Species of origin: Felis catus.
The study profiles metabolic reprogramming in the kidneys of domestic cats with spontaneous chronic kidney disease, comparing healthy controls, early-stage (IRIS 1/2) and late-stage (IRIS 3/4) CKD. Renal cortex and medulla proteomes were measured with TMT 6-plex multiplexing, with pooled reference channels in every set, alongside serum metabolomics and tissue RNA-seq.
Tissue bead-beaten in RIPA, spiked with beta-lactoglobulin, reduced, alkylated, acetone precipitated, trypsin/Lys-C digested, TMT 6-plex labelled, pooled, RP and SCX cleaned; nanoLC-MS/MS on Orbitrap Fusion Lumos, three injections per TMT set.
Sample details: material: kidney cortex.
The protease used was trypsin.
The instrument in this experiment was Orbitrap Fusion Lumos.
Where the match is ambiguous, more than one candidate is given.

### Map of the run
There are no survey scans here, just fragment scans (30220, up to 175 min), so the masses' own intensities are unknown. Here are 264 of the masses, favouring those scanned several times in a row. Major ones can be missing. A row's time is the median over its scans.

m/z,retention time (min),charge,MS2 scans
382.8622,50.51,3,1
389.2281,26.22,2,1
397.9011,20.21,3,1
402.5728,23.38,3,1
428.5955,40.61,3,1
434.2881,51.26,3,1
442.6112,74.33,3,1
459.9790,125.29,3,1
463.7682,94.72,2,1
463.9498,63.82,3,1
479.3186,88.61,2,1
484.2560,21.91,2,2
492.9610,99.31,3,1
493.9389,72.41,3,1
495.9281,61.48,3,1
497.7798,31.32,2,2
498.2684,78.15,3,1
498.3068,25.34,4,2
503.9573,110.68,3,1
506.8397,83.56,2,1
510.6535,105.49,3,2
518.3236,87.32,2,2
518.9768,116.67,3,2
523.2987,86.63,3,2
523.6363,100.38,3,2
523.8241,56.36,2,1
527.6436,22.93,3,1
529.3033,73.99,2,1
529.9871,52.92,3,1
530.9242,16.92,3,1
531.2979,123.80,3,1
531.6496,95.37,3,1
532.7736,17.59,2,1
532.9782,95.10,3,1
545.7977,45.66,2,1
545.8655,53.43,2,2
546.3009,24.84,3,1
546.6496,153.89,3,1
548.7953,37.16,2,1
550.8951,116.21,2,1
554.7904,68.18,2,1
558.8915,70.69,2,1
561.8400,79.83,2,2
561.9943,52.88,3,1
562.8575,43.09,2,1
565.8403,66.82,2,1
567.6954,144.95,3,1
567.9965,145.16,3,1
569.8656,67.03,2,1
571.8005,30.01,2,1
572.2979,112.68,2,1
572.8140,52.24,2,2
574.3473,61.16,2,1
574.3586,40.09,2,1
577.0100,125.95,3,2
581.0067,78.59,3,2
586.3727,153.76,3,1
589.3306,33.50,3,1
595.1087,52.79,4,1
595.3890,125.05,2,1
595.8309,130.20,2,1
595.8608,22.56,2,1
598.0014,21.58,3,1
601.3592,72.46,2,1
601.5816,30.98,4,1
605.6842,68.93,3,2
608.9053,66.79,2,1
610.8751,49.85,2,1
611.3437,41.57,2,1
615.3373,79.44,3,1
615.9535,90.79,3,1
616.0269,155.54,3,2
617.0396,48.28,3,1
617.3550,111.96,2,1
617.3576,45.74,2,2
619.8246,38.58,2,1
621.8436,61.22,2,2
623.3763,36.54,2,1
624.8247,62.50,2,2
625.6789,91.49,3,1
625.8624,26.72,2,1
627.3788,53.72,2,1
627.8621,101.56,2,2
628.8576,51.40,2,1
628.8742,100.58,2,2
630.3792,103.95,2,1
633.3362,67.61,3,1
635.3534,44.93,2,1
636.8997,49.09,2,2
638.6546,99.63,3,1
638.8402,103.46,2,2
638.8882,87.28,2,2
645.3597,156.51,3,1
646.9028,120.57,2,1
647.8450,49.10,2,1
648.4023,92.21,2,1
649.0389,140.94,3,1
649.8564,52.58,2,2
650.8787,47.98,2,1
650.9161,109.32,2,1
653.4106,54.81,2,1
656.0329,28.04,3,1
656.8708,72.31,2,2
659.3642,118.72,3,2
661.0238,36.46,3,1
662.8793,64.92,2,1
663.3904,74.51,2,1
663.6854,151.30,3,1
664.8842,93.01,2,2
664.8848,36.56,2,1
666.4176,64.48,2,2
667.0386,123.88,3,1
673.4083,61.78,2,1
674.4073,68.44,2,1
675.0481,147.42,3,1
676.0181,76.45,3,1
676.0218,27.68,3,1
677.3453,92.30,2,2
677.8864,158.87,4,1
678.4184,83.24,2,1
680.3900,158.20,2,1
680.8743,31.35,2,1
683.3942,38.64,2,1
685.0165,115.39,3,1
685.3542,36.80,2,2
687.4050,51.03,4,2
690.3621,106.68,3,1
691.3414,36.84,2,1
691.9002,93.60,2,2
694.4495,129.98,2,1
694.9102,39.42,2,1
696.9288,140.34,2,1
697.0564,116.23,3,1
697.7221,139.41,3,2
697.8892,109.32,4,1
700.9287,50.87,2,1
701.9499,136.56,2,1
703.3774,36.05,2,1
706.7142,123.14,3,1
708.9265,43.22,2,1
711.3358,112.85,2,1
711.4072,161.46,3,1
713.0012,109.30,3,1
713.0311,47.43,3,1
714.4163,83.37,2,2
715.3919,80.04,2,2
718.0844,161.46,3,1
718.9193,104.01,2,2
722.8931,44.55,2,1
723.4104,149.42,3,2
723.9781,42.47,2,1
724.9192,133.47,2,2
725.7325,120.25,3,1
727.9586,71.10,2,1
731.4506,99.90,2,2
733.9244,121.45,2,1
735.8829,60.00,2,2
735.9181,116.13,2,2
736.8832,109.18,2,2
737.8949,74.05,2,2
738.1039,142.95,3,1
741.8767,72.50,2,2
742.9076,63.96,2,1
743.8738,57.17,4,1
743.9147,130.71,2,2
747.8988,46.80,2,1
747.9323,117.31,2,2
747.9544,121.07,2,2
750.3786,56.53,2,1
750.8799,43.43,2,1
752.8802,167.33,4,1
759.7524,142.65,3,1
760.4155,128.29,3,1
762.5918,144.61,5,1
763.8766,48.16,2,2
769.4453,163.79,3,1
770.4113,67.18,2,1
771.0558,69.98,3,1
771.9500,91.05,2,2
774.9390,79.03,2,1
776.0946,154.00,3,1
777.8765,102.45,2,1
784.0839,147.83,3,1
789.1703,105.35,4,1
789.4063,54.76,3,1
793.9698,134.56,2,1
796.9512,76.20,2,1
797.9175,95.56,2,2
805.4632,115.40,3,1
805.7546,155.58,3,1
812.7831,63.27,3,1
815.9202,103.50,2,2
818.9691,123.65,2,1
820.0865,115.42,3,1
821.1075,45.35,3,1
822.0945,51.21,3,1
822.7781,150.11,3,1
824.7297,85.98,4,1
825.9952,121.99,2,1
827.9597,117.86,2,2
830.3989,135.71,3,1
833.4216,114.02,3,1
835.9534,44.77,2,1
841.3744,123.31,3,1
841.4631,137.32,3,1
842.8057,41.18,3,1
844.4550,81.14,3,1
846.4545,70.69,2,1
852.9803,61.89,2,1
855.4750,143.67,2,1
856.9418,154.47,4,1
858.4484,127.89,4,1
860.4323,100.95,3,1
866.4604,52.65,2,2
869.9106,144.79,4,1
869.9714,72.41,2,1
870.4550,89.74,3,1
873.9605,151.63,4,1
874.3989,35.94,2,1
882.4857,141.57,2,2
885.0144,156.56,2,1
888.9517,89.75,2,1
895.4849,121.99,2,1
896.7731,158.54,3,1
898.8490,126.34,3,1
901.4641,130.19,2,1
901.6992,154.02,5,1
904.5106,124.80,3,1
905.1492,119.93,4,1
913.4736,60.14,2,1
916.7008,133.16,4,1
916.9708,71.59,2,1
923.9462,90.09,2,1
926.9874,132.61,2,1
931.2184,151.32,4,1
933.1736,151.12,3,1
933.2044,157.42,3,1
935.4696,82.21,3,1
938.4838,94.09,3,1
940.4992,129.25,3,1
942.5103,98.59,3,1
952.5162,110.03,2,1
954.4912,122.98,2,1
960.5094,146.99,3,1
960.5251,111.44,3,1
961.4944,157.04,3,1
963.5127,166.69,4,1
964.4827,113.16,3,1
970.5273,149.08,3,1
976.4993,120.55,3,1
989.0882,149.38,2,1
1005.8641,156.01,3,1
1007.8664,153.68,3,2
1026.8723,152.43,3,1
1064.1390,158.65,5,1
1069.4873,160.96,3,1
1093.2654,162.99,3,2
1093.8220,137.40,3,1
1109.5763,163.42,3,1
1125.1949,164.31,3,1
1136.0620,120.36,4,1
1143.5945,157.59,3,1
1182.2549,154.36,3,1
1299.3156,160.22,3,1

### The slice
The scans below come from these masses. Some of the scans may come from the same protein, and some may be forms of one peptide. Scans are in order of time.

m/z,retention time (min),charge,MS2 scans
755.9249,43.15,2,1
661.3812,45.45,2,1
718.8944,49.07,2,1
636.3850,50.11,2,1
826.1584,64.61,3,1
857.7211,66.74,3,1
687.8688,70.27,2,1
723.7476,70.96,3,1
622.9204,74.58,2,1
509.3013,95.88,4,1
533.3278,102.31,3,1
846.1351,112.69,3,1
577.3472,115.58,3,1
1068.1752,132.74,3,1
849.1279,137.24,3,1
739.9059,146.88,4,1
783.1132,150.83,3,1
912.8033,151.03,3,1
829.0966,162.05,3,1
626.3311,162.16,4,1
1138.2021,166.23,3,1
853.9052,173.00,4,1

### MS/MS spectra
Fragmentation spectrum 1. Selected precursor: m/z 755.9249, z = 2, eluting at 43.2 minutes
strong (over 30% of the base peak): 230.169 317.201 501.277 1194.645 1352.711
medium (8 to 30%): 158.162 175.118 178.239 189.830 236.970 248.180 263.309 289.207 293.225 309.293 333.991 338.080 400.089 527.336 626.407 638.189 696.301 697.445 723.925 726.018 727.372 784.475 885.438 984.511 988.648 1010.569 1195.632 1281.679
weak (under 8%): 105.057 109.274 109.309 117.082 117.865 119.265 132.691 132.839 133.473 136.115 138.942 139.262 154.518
Peptide call: [+229.1629]-SPLVASPEPASAR (prob. 99%)
Protein: Class II aldolase/adducin N-terminal domain-containing protein (ADD1, A0ABI7ZW12)
Peak labels:
m/z 1194.65: y12
m/z 501.28: y5
m/z 230.17: tag ion
m/z 317.20: b1
m/z 1010.57: b8
m/z 626.41: b4
m/z 289.21: a1
m/z 175.12: y1
m/z 885.44: y9
m/z 697.45: b5
m/z 727.37: y7
m/z 527.34: b3
m/z 784.48: b6
m/z 984.51: y10

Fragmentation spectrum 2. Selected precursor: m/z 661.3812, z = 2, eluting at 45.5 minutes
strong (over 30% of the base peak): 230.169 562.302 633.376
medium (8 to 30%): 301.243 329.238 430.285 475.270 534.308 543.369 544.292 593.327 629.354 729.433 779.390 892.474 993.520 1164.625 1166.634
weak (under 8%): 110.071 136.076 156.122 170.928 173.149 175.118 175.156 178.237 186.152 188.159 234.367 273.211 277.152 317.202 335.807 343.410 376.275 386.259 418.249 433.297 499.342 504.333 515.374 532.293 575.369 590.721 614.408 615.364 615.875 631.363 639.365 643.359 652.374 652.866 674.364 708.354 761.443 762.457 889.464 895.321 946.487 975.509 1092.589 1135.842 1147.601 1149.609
Peptide call: [+229.1629]-VTIADC[+57.0215]GK[+229.1629] (prob. 99%)
Protein: Peptidyl-prolyl cis-trans isomerase (PPIB, G3XEW6)
Peak labels:
m/z 230.17: tag ion
m/z 593.33: y3
m/z 993.52: y7
m/z 729.43: b5
m/z 329.24: b1
m/z 430.29: b2
m/z 301.24: a1
m/z 779.39: y5
m/z 892.47: y6
m/z 543.37: b3
m/z 708.35: y4
m/z 376.28: y1
m/z 433.30: y2
m/z 614.41: b4
m/z 652.37: prec-H2O++
m/z 515.37: a3
m/z 975.51: y7-H2O
m/z 946.49: b7
m/z 889.46: b6
m/z 652.87: prec-NH3++

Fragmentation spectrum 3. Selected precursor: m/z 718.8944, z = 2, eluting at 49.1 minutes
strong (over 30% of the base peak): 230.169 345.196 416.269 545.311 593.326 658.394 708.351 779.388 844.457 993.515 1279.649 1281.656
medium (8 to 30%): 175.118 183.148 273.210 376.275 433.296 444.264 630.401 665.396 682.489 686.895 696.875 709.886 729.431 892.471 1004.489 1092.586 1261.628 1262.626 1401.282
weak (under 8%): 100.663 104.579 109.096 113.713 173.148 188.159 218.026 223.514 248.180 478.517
Relative to scan 2, this peptide measures about 115.03 Da heavier. The peaks in common include scan 2's y1, y2, y3, y4, y5, y6 and y7. Shifted by that mass: that scan's b1 to 444.26 (b2 here), b2 to 545.31 (b3 here), b3 to 658.39 (b4 here), b4 to 729.43 (b5 here), b5 to 844.46 (b6 here).
Peptide call: [+229.1629]-DVTIADC[+57.0215]GK[+229.1629] (prob. 99%)
Protein: Peptidyl-prolyl cis-trans isomerase (PPIB, G3XEW6)
Peak labels:
m/z 230.17: tag ion
m/z 593.33: y3
m/z 844.46: b6
m/z 345.20: b1
m/z 545.31: b3
m/z 779.39: y5
m/z 658.39: b4
m/z 993.52: y7
m/z 416.27: a2
m/z 708.35: y4
m/z 709.89: prec-H2O++
m/z 444.26: b2
m/z 1092.59: y8
m/z 729.43: b5
m/z 433.30: y2
m/z 376.28: y1
m/z 892.47: y6
m/z 630.40: a4
m/z 1004.49: b7

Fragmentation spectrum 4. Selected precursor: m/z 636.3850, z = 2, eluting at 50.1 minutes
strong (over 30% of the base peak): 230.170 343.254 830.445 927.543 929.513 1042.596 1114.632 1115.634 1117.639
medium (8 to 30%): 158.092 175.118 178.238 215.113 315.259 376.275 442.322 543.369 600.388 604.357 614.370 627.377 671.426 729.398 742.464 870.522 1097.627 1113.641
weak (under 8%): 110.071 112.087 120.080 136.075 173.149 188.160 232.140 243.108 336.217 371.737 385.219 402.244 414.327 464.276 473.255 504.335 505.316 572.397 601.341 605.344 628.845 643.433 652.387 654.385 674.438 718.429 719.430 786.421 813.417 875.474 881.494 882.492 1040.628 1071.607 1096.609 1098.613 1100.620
Peptide call: [+229.1629]-LVTGAAQGIGR (prob. 99%)
Protein: 15-hydroxyprostaglandin dehydrogenase [NAD(+)] (HIBADH, A0ABI7WT88)
Peak labels:
m/z 230.17: tag ion
m/z 929.51: y10
m/z 343.25: b1
m/z 830.45: y9
m/z 927.54: b8
m/z 671.43: b5
m/z 742.46: b6
m/z 315.26: a1
m/z 442.32: b2
m/z 729.40: y8
m/z 175.12: y1
m/z 870.52: b7
m/z 543.37: b3
m/z 627.38: prec-H2O++
m/z 600.39: b4
m/z 215.11: y2-NH3
m/z 158.09: y1-NH3
m/z 1040.63: b9
m/z 643.43: a5
m/z 414.33: a2
m/z 402.24: y4
m/z 601.34: y6
m/z 572.40: a4
m/z 112.09: imm(R-NH3)
m/z 385.22: y4-NH3
m/z 813.42: y9-NH3
m/z 232.14: y2

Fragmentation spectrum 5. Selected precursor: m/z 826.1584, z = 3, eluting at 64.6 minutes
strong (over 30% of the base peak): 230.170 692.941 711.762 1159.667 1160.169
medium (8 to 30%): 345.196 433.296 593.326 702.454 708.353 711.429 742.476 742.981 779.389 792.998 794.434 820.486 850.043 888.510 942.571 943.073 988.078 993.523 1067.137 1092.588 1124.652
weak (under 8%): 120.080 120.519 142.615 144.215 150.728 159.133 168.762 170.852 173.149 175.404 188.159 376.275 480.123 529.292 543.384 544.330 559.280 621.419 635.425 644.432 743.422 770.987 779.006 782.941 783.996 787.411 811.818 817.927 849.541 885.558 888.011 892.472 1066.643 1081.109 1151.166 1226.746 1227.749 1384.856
Relative to scan 3, the neutral mass is about 1039.68 Da heavier. Recurring here: scan 3's y1, y2, y3, y4, y5, y6, y7 and y8.
Peptide call: [+229.1629]-DK[+229.1629]PLK[+229.1629]DVTIADC[+57.0215]GK[+229.1629] (prob. 99%)
Protein: Peptidyl-prolyl cis-trans isomerase (PPIB, G3XEW6)
Peak labels:
m/z 692.94: b6++
m/z 230.17: tag ion
m/z 593.33: y3
m/z 793.00: b8++
m/z 943.07: b11++ iso1
m/z 1092.59: y8
m/z 779.39: y5
m/z 345.20: b1
m/z 820.49: prec-NH3+++
m/z 711.43: y13+++
m/z 708.35: y4
m/z 942.57: b11++
m/z 993.52: y7
m/z 1067.14: y13++ iso1
m/z 742.98: b7++ iso1
m/z 742.48: b7++
m/z 433.30: y2
m/z 702.45: b2
m/z 850.04: b9++ iso1
m/z 376.28: y1
m/z 635.43: b5++
m/z 892.47: y6
m/z 849.54: b9++
m/z 1066.64: y13++
m/z 784.00: b8-H2O++
m/z 782.94: y10++
m/z 888.01: y12++

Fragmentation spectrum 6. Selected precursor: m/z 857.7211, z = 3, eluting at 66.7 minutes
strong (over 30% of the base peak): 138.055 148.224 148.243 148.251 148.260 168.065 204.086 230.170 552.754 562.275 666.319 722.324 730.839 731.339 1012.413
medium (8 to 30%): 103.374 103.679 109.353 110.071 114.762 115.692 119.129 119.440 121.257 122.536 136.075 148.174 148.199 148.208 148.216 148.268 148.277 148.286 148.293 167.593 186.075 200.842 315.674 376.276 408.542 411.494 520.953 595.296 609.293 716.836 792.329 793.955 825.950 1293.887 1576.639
Peptide call: [+229.1629]-REDEEESLNEVGYDDIGGC[+57.0215]R (prob. 90%)
Protein: Transitional endoplasmic reticulum ATPase (VCP, A0ABI7XMA1)
Peak labels:
m/z 1012.41: y9
m/z 552.75: b7++
m/z 666.32: b9++
m/z 562.28: y5
m/z 230.17: tag ion
m/z 731.34: b10++ iso1
m/z 730.84: b10++
m/z 722.32: b10-NH3++
m/z 315.67: b3++
m/z 792.33: y7
m/z 609.29: b8++
m/z 136.08: imm(Y)

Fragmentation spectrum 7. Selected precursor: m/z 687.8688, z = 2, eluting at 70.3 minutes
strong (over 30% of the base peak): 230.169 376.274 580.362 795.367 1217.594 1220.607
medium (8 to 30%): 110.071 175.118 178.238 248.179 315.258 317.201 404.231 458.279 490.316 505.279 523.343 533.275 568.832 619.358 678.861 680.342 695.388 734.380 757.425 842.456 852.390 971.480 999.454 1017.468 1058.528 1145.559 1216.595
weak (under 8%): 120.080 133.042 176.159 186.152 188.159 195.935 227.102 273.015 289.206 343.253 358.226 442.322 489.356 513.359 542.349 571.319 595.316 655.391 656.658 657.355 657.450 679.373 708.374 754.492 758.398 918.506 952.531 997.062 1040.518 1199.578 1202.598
Peptide call: [+229.1629]-SSEFDGFK[+229.1629] (prob. 99%)
Protein: Sterol carrier protein 2 (SCP2, A0ABI7ZBT2)
Peak labels:
m/z 230.17: tag ion
m/z 580.36: y3
m/z 795.37: b5
m/z 376.27: y1
m/z 999.45: b7
m/z 317.20: b1
m/z 533.28: b3
m/z 842.46: y5
m/z 678.86: prec-H2O++
m/z 1058.53: y7
m/z 695.39: y4
m/z 680.34: b4
m/z 505.28: a3
m/z 404.23: b2
m/z 852.39: b6
m/z 523.34: y2
m/z 289.21: a1
m/z 120.08: imm(F)
m/z 1040.52: y7-H2O

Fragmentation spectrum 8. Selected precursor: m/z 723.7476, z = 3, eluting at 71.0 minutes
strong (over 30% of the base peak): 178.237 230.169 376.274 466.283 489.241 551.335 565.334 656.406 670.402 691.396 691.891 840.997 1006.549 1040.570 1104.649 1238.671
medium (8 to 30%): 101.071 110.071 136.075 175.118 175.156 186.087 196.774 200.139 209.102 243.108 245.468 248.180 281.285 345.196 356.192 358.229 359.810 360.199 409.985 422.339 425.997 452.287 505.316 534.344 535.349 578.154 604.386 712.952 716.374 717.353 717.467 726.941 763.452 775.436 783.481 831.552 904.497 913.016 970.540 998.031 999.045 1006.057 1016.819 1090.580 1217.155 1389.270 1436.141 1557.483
Peptide call: [+229.1629]-DQTK[+229.1629]PTPLILDEQGR (prob. 99%)
Protein: U4/U6 small nuclear ribonucleoprotein Prp3 (PRPF3, A0ABI7Y777)
Peak labels:
m/z 230.17: tag ion
m/z 670.40: b8++
m/z 1238.67: y11
m/z 1040.57: y9
m/z 466.28: b4++
m/z 489.24: y4
m/z 841.00: b11++
m/z 565.33: b6++
m/z 175.12: y1
m/z 360.20: y3
m/z 726.94: b9++
m/z 345.20: b1
m/z 783.48: b10++
m/z 717.35: y6
m/z 913.02: y14++
m/z 101.07: imm(Q)
m/z 904.50: y14-NH3++

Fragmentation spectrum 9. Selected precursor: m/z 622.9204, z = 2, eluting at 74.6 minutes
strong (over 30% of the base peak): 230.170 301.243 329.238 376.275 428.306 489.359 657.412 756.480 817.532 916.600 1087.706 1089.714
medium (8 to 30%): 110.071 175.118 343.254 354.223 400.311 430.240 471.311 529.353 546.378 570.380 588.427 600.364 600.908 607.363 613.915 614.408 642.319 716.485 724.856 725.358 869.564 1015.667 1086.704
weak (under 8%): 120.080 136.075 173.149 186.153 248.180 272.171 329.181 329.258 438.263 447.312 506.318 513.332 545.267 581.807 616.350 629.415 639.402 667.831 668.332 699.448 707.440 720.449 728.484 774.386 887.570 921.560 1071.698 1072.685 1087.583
Peptide call: [+229.1629]-VVTQVLK[+229.1629] (prob. 90%)
Protein: Nicotinamide N-methyltransferase (NNMT, A0ABI7ZDY4)
Peak labels:
m/z 230.17: tag ion
m/z 329.24: b1
m/z 916.60: y6
m/z 376.28: y1
m/z 817.53: y5
m/z 489.36: y2
m/z 756.48: b5
m/z 428.31: b2
m/z 301.24: a1
m/z 657.41: b4
m/z 588.43: y3
m/z 529.35: b3
m/z 716.49: y4
m/z 869.56: b6
m/z 614.41: prec-NH3++
m/z 613.92: prec-H2O++
m/z 400.31: a2
m/z 728.48: a5
m/z 629.42: a4
m/z 329.18: internal VTQ
m/z 639.40: b4-H2O

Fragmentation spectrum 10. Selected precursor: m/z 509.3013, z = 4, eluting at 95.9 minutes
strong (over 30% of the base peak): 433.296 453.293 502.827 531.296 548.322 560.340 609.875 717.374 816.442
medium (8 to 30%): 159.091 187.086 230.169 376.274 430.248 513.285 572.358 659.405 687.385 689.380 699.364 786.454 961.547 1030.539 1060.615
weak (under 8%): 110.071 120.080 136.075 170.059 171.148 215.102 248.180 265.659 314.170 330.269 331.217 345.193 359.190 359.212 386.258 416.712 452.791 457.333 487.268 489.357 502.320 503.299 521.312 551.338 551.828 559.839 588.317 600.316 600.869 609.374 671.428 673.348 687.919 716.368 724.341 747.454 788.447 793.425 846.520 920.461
Peptide call: [+229.1629]-EATWVVDVK[+229.1629]N[+0.9840]GK[+229.1629] (prob. 99%)
Protein: Sterol carrier protein 2 (SCP2, A0ABI7ZBT2)
Peak labels:
m/z 609.88: y7++
m/z 560.34: y6++
m/z 717.37: b4
m/z 531.30: b3
m/z 502.83: y5++
m/z 453.29: y4++
m/z 548.32: y3
m/z 816.44: b5
m/z 433.30: y2
m/z 230.17: tag ion
m/z 159.09: imm(W)
m/z 689.38: a4
m/z 659.41: y8++
m/z 687.39: internal DVK[+229.1629]N[+0.9840]
m/z 376.27: y1
m/z 430.25: b2
m/z 572.36: internal DVK[+229.1629]
m/z 699.36: b4-H2O
m/z 513.29: b3-H2O
m/z 1030.54: b7
m/z 359.21: b1
m/z 600.87: y7-H2O++
m/z 671.43: internal VDVK[+229.1629]
m/z 503.30: a3
m/z 457.33: internal VK[+229.1629]
m/z 331.22: a1
m/z 215.10: internal VD
m/z 551.83: y6-NH3++
m/z 551.34: y6-H2O++
m/z 788.45: a5
m/z 314.17: internal VVD

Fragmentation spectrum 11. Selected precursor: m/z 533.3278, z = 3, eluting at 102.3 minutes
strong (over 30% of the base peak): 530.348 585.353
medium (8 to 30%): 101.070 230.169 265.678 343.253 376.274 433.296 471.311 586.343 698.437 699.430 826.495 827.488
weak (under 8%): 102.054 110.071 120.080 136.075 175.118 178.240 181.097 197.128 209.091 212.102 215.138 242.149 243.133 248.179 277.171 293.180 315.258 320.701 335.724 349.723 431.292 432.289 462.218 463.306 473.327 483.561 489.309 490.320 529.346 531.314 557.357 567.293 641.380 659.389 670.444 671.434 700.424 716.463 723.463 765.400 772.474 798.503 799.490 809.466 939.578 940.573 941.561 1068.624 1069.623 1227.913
Peptide call: [+229.1629]-LQNLQLQ[+0.9840]PGK[+229.1629] (prob. 99%)
Protein: Sterol carrier protein 2 (SCP2, A0ABI7ZBT2)
Peak labels:
m/z 530.35: y3
m/z 585.35: b3
m/z 826.50: b5
m/z 433.30: y2
m/z 376.27: y1
m/z 265.68: y3++
m/z 698.44: b4
m/z 230.17: tag ion
m/z 343.25: b1
m/z 471.31: b2
m/z 101.07: imm(Q)
m/z 641.38: y4-H2O
m/z 659.39: y4
m/z 242.15: internal LQ
m/z 939.58: b6
m/z 1069.62: b7 iso1
m/z 1068.62: b7
m/z 557.36: a3
m/z 798.50: a5
m/z 670.44: a4
m/z 772.47: y5
m/z 315.26: a1
m/z 215.14: internal LQ[+0.9840]-CO
m/z 243.13: internal LQ[+0.9840]
m/z 809.47: b5-NH3

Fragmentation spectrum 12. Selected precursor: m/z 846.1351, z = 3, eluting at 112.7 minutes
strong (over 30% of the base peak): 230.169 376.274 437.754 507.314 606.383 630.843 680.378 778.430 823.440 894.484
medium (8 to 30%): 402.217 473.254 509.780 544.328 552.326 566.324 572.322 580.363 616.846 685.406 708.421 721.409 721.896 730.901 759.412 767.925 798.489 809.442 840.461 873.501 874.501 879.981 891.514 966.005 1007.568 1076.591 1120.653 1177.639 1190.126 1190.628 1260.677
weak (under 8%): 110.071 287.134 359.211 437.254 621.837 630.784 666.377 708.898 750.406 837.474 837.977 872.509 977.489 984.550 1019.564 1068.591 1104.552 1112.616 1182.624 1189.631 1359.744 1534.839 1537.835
Peptide call: [+229.1629]-GDK[+229.1629]DGSLEVTGQLGDVMK[+229.1629] (prob. 99%)
Protein: Lon protease homolog, mitochondrial (LONP1, A0ABI7ZML1)
Peak labels:
m/z 630.84: b8++
m/z 778.43: y5
m/z 437.75: b4++
m/z 823.44: b12++
m/z 680.38: b9++
m/z 376.27: y1
m/z 230.17: tag ion
m/z 606.38: y3
m/z 507.31: y2
m/z 891.51: y6
m/z 730.90: b10++
m/z 1076.59: y8
m/z 840.46: prec-NH3+++
m/z 509.78: b6++
m/z 759.41: b11++
m/z 874.50: b4
m/z 966.01: b15++
m/z 1177.64: y9
m/z 721.90: b10-H2O++
m/z 566.32: b7++
m/z 402.22: b2
m/z 879.98: b13++
m/z 1260.68: b8
m/z 873.50: y6-H2O
m/z 721.41: y4
m/z 750.41: b11-H2O++
m/z 437.25: y6-H2O++
m/z 287.13: internal TGQ
m/z 621.84: b8-H2O++
m/z 1359.74: b9
m/z 1019.56: y7

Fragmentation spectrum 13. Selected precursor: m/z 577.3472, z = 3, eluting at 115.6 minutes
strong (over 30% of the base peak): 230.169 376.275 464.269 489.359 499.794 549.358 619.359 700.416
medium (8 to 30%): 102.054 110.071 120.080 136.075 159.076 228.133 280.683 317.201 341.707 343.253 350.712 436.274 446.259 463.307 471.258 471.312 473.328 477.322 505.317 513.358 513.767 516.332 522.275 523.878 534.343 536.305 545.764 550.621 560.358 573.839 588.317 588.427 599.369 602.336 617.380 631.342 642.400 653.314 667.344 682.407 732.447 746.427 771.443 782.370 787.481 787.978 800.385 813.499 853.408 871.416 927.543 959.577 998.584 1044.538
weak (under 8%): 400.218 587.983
Peptide call: [+229.1629]-LQQTLNALNEK[+229.1629] (prob. 99%)
Protein: IQ motif containing GTPase activating protein 2 (IQGAP2, A0ABI7Z515)
Peak labels:
m/z 376.28: y1
m/z 230.17: tag ion
m/z 619.36: y3
m/z 700.42: b4
m/z 599.37: b3
m/z 505.32: y2
m/z 998.58: b7
m/z 813.50: b5
m/z 927.54: b6
m/z 682.41: b4-H2O
m/z 602.34: y3-NH3
m/z 471.31: b2
m/z 343.25: b1
m/z 102.05: imm(E)
m/z 732.45: y4
m/z 471.26: internal QQTL
m/z 400.22: internal TLNA

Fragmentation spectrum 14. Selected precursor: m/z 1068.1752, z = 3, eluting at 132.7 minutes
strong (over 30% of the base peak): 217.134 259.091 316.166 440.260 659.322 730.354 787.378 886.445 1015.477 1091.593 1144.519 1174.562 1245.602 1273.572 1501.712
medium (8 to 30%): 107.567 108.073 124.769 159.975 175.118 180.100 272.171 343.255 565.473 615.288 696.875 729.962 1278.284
Peptide call: [+229.1629]-DQGEAGVEEEPFALGAEASNFQQEPAPR (prob. 90%)
Protein: Synaptopodin (SYNPO, A0ABI7YHV3)
Peak labels:
m/z 787.38: b6
m/z 440.26: y4
m/z 1273.57: b10
m/z 886.45: b7
m/z 316.17: internal PFA
m/z 1501.71: y14
m/z 659.32: b4
m/z 259.09: internal EE
m/z 730.35: b5
m/z 175.12: y1
m/z 272.17: y2

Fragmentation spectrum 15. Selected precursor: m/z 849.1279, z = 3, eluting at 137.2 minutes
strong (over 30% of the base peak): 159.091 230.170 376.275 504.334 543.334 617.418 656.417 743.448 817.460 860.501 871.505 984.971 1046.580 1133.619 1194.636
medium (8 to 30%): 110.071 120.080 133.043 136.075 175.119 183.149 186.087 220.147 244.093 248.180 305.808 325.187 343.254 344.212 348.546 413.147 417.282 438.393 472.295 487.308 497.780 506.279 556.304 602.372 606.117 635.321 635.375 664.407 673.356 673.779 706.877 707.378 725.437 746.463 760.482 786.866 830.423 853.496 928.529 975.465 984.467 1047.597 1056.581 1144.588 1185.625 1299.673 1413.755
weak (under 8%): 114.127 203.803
Peptide call: [+229.1629]-LEALSQGQENLSWNEIQK[+229.1629] (prob. 99%)
Protein: IQ motif containing GTPase activating protein 2 (IQGAP2, A0ABI7Z515)
Peak labels:
m/z 504.33: y2
m/z 656.42: b4
m/z 230.17: tag ion
m/z 376.28: y1
m/z 543.33: b3
m/z 743.45: b5
m/z 860.50: y5
m/z 871.51: b6
m/z 617.42: y3
m/z 1133.62: y7
m/z 1046.58: y6
m/z 159.09: imm(W)
m/z 1299.67: b10
m/z 746.46: y4
m/z 1056.58: b8
m/z 928.53: b7
m/z 186.09: internal QG
m/z 472.30: b2
m/z 1185.63: b9
m/z 487.31: y2-NH3
m/z 853.50: b6-H2O
m/z 343.25: b1
m/z 725.44: b5-H2O
m/z 244.09: internal EN

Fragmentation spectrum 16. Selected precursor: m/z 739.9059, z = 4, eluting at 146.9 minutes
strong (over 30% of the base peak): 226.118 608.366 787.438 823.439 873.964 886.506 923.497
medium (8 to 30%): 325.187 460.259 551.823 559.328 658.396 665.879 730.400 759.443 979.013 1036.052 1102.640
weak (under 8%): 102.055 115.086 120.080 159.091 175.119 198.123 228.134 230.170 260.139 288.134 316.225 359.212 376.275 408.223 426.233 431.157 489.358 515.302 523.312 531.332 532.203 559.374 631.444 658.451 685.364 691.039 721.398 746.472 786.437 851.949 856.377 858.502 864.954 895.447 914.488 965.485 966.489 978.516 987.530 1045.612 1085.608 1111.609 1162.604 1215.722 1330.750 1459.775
Peptide call: [+229.1629]-ETVVEVPQVTWEDIGGLEDVK[+229.1629]R (prob. 99%)
Protein: Transitional endoplasmic reticulum ATPase (VCP, A0ABI7XMA1)
Peak labels:
m/z 787.44: b5
m/z 873.96: y13++
m/z 886.51: b6
m/z 226.12: internal PQ
m/z 823.44: y12++
m/z 923.50: y14++
m/z 608.37: y9++
m/z 658.40: b4
m/z 559.33: b3
m/z 730.40: y11++
m/z 1036.05: y16++
m/z 665.88: y10++
m/z 1102.64: y8
m/z 325.19: internal VPQ
m/z 979.01: y15-NH3++
m/z 551.82: y8++
m/z 759.44: a5
m/z 460.26: b2
m/z 159.09: imm(W)
m/z 631.44: y3
m/z 316.23: y3++
m/z 198.12: internal PQ-CO
m/z 230.17: tag ion
m/z 1215.72: y9
m/z 175.12: y1
m/z 260.14: internal TW-CO
m/z 288.13: internal TW
m/z 1330.75: y10
m/z 987.53: y15++
m/z 721.40: y11-H2O++
m/z 531.33: a3
m/z 523.31: y7++
m/z 359.21: b1
m/z 1111.61: b8
m/z 691.04: y16+++
m/z 426.23: internal PQVT
m/z 746.47: y4
m/z 532.20: internal TWED
m/z 864.95: y13-H2O++
m/z 914.49: y14-H2O++
m/z 1045.61: y7
m/z 102.06: imm(E)
m/z 431.16: internal WED
m/z 228.13: internal QV
m/z 978.52: y15-H2O++

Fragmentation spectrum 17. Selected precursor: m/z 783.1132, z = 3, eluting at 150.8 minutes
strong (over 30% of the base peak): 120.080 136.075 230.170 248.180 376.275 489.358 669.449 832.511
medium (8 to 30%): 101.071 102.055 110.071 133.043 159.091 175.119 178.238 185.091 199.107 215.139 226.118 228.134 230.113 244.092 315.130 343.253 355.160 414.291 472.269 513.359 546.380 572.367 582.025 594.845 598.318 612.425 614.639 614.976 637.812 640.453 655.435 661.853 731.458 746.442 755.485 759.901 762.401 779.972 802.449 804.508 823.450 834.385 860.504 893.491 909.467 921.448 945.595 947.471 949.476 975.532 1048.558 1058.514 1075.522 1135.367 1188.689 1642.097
Peptide call: [+229.1629]-IVAVGYINEAIDEGNALK[+229.1629] (prob. 98%)
Protein: IQ motif containing GTPase activating protein 2 (IQGAP2, A0ABI7Z515)
Peak labels:
m/z 376.28: y1
m/z 230.17: tag ion
m/z 832.51: b6
m/z 136.08: imm(Y)
m/z 489.36: y2
m/z 669.45: b5
m/z 945.60: b7
m/z 731.46: y5
m/z 513.36: b3
m/z 975.53: y7
m/z 860.50: y6
m/z 612.43: b4
m/z 1188.69: b9
m/z 343.25: b1
m/z 102.06: imm(E)
m/z 315.13: internal NEA
m/z 228.13: internal AVG

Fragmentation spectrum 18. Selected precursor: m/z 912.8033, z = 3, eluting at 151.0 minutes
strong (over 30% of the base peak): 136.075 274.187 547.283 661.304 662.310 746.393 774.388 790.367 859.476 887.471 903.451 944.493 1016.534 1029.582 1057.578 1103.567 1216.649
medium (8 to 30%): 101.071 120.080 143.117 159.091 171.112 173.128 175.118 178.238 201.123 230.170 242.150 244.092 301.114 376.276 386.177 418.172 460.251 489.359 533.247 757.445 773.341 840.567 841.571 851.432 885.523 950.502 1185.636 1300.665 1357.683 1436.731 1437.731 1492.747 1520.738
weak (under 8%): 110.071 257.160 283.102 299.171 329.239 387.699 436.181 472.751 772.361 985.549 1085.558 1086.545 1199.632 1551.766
Peptide call: no confident match

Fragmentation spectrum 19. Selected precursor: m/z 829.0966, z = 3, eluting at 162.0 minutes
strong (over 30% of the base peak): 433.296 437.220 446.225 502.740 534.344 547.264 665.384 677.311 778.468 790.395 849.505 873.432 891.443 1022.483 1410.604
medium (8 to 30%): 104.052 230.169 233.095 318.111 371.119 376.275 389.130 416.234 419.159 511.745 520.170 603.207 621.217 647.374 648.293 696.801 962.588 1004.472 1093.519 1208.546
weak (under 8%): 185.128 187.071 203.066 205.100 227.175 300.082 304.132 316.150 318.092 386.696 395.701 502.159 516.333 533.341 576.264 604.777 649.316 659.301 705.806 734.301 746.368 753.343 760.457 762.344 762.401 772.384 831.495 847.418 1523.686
Peptide call: [+229.1629]-ADC[+57.0215]TITMADSDLLALMTGK[+229.1629] (prob. 99%)
Protein: Sterol carrier protein 2 (SCP2, A0ABI7ZBT2)
Peak labels:
m/z 790.40: b5
m/z 433.30: y2
m/z 534.34: y3
m/z 665.38: y4
m/z 891.44: b6
m/z 778.47: y5
m/z 1022.48: b7
m/z 849.51: y6
m/z 1410.60: b11
m/z 873.43: b6-H2O
m/z 677.31: b4
m/z 376.28: y1
m/z 1093.52: b8
m/z 389.13: internal ADSD
m/z 419.16: internal TMAD
m/z 230.17: tag ion
m/z 104.05: imm(M)
m/z 1208.55: b9
m/z 647.37: y4-H2O
m/z 962.59: y7
m/z 1004.47: b7-H2O
m/z 233.10: internal TM
m/z 416.23: b2
m/z 318.11: internal MAD
m/z 831.50: y6-H2O
m/z 762.40: a5
m/z 760.46: y5-H2O
m/z 1523.69: b12
m/z 576.26: b3
m/z 187.07: internal AD
m/z 318.09: internal DSD
m/z 516.33: y3-H2O
m/z 205.10: internal TM-CO
m/z 300.08: internal DSD-H2O
m/z 304.13: internal TMA
m/z 772.38: b5-H2O
m/z 185.13: internal LA
m/z 659.30: b4-H2O
m/z 649.32: a4
m/z 203.07: internal DS
m/z 227.18: internal LL
m/z 316.15: internal SDL

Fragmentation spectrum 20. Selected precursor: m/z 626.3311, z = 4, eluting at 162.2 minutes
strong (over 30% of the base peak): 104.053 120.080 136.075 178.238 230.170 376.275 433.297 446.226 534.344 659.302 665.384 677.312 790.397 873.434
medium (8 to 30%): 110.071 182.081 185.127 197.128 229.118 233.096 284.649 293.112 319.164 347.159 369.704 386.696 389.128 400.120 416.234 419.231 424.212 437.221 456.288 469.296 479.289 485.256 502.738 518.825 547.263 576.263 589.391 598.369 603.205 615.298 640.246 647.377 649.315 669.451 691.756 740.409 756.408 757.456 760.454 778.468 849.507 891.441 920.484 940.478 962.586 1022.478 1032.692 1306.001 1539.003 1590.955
Peptide call: [+229.1629]-ADC[+57.0215]TITM[+15.9949]ADSDLLALMTGK[+229.1629] via the M+1 peak (prob. 90%)
Protein: Sterol carrier protein 2 (SCP2, A0ABI7ZBT2)
Peak labels:
m/z 534.34: y3
m/z 433.30: y2
m/z 677.31: b4
m/z 665.38: y4
m/z 790.40: b5
m/z 376.28: y1
m/z 230.17: tag ion
m/z 659.30: b4-H2O
m/z 873.43: b6-H2O
m/z 104.05: imm(M)
m/z 891.44: b6
m/z 778.47: y5
m/z 576.26: b3
m/z 416.23: b2
m/z 849.51: y6
m/z 229.12: internal DL
m/z 962.59: y7
m/z 649.32: a4
m/z 233.10: internal MT
m/z 647.38: y4-H2O
m/z 389.13: internal ADSD
m/z 760.45: y5-H2O
m/z 185.13: internal LA

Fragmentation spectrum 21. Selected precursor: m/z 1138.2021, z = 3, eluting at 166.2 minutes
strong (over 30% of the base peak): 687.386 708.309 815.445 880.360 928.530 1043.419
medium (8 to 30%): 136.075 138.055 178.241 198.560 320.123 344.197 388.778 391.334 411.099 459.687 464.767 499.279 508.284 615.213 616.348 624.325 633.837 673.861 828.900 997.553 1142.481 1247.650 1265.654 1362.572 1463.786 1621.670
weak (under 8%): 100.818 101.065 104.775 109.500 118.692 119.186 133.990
Peptide call: [+229.1629]-ALSDAQISYSVVEQAC[+57.0215]VGYVYGDSTC[+57.0215]GQR (prob. 90%)
Protein: Sterol carrier protein 2 (SCP2, A0ABI7ZBT2)
Peak labels:
m/z 815.45: b6
m/z 1043.42: y9
m/z 708.31: y6
m/z 928.53: b7
m/z 687.39: b5
m/z 880.36: y8
m/z 1362.57: y12
m/z 997.55: b8-H2O
m/z 616.35: b4
m/z 1142.48: y10
m/z 1265.65: b10
m/z 1621.67: y14
m/z 1247.65: b10-H2O
m/z 1463.79: b12
m/z 136.08: imm(Y)

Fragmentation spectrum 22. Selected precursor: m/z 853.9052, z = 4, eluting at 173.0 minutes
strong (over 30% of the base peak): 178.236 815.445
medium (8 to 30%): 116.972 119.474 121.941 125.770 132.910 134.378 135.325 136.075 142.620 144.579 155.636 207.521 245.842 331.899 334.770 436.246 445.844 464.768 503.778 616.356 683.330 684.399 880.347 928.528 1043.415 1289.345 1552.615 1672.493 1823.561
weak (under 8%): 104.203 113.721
Same neutral mass as scan 21, in a different charge state, but 7 min later. Recurring here: that scan's b4, b6, b7, y8 and y9.
Peptide call: [+229.1629]-ALSDAQISYSVVEQAC[+57.0215]VGYVYGDSTC[+57.0215]GQR (prob. 60%)
Protein: Sterol carrier protein 2 (SCP2, A0ABI7ZBT2), if the peptide is right
Peak labels:
m/z 815.45: b6
m/z 136.08: imm(Y)
m/z 1043.42: y9
m/z 928.53: b7
m/z 880.35: y8
m/z 616.36: b4

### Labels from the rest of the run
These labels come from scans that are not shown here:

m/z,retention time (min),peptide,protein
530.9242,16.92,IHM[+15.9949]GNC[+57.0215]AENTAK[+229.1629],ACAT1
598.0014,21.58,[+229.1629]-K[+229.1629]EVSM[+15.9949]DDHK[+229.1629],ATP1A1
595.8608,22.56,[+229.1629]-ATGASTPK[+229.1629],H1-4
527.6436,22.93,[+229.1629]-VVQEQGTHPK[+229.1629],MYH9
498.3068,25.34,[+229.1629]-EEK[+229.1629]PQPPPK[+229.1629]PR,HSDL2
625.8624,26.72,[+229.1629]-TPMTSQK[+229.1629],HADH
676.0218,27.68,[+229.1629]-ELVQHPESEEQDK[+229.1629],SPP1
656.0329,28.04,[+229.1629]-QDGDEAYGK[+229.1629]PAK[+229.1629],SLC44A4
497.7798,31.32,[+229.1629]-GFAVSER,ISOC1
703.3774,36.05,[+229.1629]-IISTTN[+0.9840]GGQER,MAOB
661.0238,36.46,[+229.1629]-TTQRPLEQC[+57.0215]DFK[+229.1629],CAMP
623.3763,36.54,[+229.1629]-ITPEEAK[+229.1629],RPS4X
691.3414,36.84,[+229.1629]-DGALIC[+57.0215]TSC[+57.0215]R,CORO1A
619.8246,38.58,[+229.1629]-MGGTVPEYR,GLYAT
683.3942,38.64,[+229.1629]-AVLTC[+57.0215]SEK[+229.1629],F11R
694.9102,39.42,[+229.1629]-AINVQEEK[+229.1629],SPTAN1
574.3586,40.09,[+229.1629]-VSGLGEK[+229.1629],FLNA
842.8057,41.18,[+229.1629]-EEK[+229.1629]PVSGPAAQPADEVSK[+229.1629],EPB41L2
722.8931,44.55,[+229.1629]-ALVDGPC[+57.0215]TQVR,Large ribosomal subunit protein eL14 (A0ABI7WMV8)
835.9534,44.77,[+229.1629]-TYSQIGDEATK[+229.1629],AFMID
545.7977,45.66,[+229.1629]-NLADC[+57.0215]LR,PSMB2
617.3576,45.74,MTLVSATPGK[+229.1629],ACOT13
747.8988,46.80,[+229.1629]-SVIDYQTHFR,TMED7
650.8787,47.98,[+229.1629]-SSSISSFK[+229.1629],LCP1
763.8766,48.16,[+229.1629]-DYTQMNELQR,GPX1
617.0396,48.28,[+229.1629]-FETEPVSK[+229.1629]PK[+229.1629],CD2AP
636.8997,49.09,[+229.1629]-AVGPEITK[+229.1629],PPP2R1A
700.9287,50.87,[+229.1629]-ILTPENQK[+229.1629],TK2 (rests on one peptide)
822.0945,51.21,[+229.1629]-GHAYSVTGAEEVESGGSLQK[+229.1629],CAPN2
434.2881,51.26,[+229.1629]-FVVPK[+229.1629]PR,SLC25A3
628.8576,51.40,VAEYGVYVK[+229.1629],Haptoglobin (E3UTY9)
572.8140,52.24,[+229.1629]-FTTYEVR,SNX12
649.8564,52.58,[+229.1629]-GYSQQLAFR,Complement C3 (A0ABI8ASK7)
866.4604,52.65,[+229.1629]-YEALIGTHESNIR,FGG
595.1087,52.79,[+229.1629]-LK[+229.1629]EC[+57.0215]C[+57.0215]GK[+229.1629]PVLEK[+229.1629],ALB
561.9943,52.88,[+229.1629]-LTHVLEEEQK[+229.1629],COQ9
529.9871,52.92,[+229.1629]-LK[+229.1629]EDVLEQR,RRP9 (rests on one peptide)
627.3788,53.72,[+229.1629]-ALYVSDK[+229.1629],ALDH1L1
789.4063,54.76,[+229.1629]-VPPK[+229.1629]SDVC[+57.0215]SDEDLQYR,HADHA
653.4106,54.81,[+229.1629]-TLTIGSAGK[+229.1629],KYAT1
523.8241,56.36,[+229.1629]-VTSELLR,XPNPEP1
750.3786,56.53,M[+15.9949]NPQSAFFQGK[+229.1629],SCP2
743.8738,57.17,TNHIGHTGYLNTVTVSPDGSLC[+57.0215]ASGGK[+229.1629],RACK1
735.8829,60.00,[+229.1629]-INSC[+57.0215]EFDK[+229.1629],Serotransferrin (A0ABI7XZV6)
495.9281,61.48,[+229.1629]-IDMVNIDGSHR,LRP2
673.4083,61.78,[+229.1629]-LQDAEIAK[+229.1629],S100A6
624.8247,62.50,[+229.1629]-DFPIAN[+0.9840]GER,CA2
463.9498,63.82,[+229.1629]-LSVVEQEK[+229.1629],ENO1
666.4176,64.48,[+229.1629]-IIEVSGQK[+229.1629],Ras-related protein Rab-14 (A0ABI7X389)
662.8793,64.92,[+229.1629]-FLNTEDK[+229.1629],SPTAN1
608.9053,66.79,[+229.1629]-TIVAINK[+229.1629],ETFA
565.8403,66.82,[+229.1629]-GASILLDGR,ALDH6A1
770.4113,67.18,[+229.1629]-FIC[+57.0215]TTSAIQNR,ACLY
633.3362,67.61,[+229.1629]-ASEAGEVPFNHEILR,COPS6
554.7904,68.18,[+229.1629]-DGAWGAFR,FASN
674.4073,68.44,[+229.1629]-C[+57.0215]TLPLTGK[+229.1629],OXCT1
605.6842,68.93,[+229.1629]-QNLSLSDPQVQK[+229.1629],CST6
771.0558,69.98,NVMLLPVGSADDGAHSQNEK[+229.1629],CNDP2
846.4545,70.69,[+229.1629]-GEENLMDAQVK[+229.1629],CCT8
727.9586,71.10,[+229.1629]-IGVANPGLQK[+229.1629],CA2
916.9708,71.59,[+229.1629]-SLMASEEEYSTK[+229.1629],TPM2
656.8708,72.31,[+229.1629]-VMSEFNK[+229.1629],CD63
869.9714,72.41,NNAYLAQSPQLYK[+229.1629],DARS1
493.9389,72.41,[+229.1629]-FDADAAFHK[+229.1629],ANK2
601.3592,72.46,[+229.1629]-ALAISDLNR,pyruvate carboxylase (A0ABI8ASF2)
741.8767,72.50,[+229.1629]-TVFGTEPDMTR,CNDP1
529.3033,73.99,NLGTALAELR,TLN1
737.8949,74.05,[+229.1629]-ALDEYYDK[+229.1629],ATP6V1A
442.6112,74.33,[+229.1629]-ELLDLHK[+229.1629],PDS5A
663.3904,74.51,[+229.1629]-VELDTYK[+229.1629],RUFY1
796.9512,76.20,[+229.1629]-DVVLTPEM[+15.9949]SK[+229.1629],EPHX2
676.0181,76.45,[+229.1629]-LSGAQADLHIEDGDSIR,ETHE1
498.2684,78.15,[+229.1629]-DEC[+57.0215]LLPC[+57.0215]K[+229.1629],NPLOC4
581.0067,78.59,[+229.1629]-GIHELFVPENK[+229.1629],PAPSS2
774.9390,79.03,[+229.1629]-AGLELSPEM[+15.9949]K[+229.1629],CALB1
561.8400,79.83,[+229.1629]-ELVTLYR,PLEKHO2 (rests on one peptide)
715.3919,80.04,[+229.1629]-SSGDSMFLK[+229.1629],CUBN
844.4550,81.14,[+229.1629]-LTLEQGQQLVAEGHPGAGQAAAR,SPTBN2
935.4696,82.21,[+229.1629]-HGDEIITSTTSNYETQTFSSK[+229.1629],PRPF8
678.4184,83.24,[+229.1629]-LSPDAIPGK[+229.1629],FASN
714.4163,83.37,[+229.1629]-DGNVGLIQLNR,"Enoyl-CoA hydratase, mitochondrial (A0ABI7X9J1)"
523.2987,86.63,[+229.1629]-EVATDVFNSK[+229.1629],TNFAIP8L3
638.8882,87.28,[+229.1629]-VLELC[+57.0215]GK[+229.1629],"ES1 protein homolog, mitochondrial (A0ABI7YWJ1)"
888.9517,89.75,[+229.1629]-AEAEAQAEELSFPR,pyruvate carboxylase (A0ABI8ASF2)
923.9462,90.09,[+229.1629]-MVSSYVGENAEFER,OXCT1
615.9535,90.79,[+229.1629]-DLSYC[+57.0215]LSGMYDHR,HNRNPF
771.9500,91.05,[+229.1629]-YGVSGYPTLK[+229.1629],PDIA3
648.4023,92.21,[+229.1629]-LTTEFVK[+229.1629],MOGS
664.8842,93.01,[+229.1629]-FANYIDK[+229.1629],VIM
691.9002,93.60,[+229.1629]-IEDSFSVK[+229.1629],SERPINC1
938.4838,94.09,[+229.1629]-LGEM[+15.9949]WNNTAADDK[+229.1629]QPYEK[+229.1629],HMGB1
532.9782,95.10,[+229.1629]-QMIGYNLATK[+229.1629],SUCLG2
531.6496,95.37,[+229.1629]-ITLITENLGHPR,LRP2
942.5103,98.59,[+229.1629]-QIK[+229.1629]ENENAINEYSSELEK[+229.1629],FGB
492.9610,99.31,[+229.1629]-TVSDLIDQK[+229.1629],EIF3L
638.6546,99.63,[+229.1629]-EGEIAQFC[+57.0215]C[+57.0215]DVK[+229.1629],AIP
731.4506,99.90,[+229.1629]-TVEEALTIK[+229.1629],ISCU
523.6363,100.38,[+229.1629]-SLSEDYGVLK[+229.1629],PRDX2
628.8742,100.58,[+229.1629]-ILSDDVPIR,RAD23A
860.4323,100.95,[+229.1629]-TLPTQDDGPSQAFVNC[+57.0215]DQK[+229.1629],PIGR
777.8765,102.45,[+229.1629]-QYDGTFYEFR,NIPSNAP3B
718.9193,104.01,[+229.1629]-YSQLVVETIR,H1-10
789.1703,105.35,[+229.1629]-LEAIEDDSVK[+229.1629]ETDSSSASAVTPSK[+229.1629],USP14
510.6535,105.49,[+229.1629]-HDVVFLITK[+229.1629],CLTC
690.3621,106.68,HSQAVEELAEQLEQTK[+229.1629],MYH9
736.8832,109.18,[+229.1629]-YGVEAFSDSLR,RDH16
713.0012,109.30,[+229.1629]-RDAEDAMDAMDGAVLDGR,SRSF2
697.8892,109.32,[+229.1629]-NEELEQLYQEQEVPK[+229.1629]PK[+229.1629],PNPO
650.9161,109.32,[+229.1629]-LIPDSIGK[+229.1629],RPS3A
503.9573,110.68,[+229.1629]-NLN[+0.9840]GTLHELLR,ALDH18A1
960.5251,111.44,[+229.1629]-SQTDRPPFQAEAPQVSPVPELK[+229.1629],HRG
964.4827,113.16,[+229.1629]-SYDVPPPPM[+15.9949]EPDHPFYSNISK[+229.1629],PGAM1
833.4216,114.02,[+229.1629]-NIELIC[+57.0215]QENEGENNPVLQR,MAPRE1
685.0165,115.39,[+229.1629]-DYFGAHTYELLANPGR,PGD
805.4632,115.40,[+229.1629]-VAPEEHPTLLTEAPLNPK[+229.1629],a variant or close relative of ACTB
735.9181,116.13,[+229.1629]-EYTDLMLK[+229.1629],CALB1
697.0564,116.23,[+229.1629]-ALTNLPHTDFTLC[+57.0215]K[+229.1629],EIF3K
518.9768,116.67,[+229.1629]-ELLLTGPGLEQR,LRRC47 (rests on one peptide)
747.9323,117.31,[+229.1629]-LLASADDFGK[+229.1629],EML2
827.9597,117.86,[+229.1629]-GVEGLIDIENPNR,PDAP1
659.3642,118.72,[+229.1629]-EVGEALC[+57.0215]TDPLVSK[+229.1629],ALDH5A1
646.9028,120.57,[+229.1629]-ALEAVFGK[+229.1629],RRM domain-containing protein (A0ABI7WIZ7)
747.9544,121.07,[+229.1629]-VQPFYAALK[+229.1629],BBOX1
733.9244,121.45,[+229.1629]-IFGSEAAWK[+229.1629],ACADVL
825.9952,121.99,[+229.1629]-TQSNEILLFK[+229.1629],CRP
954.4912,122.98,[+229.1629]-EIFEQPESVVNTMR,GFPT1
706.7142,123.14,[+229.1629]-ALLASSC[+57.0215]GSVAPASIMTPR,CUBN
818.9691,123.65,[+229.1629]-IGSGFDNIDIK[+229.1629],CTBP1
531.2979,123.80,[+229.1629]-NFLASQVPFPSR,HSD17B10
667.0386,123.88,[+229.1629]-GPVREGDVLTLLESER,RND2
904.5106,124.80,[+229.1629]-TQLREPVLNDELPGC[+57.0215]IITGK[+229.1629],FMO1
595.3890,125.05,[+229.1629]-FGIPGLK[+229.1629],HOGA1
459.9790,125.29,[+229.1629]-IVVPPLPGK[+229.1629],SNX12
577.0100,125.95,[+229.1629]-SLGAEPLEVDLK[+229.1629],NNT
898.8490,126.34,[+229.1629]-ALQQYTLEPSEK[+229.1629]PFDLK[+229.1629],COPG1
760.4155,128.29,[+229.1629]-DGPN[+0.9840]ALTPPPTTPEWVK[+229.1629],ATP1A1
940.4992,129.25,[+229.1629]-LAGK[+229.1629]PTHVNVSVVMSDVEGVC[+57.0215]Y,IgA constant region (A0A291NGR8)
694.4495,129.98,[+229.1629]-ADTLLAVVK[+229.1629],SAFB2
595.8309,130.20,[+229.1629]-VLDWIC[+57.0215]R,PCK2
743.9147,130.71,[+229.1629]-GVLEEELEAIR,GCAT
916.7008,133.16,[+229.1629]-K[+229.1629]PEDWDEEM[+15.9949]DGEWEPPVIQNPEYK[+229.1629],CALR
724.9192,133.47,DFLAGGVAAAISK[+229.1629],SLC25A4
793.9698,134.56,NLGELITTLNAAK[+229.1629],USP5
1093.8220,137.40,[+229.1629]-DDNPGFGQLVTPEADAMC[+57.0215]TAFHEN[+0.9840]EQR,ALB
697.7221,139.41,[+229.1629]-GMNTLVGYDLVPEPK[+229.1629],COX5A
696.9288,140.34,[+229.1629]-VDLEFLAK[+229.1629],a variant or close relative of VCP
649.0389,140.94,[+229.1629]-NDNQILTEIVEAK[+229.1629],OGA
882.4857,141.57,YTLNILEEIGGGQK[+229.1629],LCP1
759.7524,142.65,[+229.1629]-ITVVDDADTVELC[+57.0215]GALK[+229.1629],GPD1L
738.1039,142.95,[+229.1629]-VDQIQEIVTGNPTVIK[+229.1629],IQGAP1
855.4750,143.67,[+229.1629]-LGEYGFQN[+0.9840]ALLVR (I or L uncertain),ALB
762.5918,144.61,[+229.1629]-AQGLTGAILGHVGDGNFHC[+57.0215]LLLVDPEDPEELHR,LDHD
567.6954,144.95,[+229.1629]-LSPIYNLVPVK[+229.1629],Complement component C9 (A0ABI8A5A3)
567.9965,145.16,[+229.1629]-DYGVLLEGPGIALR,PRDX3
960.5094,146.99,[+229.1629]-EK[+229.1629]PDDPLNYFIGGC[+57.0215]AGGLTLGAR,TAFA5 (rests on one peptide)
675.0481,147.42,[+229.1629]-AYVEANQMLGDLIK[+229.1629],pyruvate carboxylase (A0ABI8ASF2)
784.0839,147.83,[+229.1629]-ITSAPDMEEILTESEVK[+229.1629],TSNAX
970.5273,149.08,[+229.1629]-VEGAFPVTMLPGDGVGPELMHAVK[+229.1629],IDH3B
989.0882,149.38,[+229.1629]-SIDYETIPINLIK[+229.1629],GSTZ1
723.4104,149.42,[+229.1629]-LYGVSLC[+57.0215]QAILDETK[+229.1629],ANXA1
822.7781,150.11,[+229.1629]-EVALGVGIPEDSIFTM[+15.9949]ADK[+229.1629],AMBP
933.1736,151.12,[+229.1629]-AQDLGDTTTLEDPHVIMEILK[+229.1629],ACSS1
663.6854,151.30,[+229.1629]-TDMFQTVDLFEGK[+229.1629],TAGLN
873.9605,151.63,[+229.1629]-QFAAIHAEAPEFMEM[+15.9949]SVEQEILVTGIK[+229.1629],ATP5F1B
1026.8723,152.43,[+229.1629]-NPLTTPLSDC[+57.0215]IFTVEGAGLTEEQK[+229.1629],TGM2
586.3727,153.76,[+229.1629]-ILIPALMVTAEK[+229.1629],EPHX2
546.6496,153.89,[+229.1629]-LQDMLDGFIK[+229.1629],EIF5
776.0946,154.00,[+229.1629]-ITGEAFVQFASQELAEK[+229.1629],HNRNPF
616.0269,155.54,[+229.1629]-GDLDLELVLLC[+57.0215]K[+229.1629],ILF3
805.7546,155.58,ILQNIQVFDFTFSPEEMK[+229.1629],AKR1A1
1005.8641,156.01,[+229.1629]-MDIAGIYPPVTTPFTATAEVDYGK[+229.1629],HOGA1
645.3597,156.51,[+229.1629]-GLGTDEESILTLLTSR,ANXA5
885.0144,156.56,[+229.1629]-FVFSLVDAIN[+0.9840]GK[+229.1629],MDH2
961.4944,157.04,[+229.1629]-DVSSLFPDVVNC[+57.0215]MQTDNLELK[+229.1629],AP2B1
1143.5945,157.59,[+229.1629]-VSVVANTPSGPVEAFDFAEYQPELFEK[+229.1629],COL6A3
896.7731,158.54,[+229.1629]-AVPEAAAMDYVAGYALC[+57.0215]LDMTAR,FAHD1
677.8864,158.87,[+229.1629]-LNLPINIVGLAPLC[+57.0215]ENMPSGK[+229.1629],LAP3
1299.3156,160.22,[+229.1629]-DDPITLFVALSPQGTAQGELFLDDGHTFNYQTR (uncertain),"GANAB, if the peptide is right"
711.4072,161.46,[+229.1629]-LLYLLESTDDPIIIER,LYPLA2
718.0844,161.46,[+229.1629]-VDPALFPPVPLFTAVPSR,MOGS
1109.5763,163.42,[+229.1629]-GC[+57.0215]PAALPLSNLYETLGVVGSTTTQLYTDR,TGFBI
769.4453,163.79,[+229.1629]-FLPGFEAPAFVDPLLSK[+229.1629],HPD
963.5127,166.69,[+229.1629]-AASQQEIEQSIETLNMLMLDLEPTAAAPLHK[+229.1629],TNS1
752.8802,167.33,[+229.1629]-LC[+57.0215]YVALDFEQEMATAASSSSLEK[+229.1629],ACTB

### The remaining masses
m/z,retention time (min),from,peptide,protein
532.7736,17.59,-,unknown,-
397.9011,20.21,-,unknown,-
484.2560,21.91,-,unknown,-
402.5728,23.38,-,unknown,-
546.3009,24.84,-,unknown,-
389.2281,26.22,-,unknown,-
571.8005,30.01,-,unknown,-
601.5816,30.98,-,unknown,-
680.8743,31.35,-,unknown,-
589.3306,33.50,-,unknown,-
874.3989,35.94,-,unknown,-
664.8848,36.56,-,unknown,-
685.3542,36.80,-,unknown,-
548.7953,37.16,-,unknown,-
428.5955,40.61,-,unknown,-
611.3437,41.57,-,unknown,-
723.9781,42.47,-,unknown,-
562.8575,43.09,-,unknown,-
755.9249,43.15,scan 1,[+229.1629]-SPLVASPEPASAR,ADD1
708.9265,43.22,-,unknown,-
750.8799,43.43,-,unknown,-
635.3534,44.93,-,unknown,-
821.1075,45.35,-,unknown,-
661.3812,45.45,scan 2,[+229.1629]-VTIADC[+57.0215]GK[+229.1629],PPIB
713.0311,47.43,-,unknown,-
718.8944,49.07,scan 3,[+229.1629]-DVTIADC[+57.0215]GK[+229.1629],PPIB
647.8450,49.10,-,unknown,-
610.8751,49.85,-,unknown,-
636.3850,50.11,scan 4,[+229.1629]-LVTGAAQGIGR,HIBADH
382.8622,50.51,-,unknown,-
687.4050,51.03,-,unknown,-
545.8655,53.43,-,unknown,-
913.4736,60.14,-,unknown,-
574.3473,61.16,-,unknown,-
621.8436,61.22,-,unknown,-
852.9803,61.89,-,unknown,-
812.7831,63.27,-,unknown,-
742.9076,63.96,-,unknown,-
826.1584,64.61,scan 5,[+229.1629]-DK[+229.1629]PLK[+229.1629]DVTIADC[+57.0215]GK[+229.1629],PPIB
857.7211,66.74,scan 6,[+229.1629]-REDEEESLNEVGYDDIGGC[+57.0215]R,VCP
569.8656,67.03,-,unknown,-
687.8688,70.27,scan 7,[+229.1629]-SSEFDGFK[+229.1629],SCP2
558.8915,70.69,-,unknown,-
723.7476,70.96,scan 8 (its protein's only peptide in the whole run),[+229.1629]-DQTK[+229.1629]PTPLILDEQGR,PRPF3 (rests on one peptide)
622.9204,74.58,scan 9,[+229.1629]-VVTQVLK[+229.1629],NNMT
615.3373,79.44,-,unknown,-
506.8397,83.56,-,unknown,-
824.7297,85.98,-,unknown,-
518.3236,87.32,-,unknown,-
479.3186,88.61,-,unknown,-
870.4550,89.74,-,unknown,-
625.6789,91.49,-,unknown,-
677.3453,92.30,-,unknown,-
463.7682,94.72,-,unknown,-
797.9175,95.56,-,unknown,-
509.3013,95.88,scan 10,[+229.1629]-EATWVVDVK[+229.1629]N[+0.9840]GK[+229.1629],SCP2
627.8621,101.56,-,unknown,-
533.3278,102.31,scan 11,[+229.1629]-LQNLQLQ[+0.9840]PGK[+229.1629],SCP2
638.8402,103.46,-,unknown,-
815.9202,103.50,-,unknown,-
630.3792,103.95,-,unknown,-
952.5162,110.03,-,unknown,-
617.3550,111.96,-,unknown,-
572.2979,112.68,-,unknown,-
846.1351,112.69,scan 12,[+229.1629]-GDK[+229.1629]DGSLEVTGQLGDVMK[+229.1629],LONP1
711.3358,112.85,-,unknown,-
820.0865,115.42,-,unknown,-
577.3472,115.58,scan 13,[+229.1629]-LQQTLNALNEK[+229.1629],IQGAP2
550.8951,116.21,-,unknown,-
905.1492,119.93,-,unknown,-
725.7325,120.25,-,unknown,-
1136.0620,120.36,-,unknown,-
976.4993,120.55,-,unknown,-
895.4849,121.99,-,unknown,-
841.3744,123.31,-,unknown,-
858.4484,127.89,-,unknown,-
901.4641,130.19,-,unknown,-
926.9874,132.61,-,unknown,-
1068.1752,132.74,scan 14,[+229.1629]-DQGEAGVEEEPFALGAEASNFQQEPAPR,SYNPO
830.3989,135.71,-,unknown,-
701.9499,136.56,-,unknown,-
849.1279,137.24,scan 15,[+229.1629]-LEALSQGQENLSWNEIQK[+229.1629],IQGAP2
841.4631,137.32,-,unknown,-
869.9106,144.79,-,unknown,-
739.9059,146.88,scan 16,[+229.1629]-ETVVEVPQVTWEDIGGLEDVK[+229.1629]R,VCP
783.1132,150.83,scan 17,[+229.1629]-IVAVGYINEAIDEGNALK[+229.1629],IQGAP2
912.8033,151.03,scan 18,unknown,-
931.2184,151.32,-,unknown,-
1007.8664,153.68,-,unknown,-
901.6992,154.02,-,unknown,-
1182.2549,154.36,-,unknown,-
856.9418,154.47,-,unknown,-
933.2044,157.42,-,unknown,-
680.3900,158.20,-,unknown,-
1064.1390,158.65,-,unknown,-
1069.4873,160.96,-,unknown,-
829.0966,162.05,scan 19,[+229.1629]-ADC[+57.0215]TITMADSDLLALMTGK[+229.1629],SCP2
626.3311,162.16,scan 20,[+229.1629]-ADC[+57.0215]TITM[+15.9949]ADSDLLALMTGK[+229.1629] via the M+1 peak,SCP2
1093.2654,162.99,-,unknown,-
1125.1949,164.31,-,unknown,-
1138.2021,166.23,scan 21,[+229.1629]-ALSDAQISYSVVEQAC[+57.0215]VGYVYGDSTC[+57.0215]GQR,SCP2
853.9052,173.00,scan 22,[+229.1629]-ALSDAQISYSVVEQAC[+57.0215]VGYVYGDSTC[+57.0215]GQR (uncertain),"SCP2, if the peptide is right"

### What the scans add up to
- Scans 2, 3 and 5: 3 peptides of Peptidyl-prolyl cis-trans isomerase (PPIB, G3XEW6). These scans cover residues 191-204 of its 216 residues.
- Scans 6 and 16: 2 peptides of Transitional endoplasmic reticulum ATPase (VCP, A0ABI7XMA1). These scans cover residues 191-210 and 466-487 of its 747 residues.
- Scans 7, 10, 11, 19, 20 and 21: 5 peptides of Sterol carrier protein 2 (SCP2, A0ABI7ZBT2). These scans cover residues 60-88, 440-447, 486-497, 508-526 and 550-559 of its 562 residues. Scan 22 may belong here too.
- Scans 13, 15 and 17: 3 peptides of IQ motif containing GTPase activating protein 2 (IQGAP2, A0ABI7Z515). These scans cover residues 469-486, 502-519 and 1469-1479 of its 1623 residues.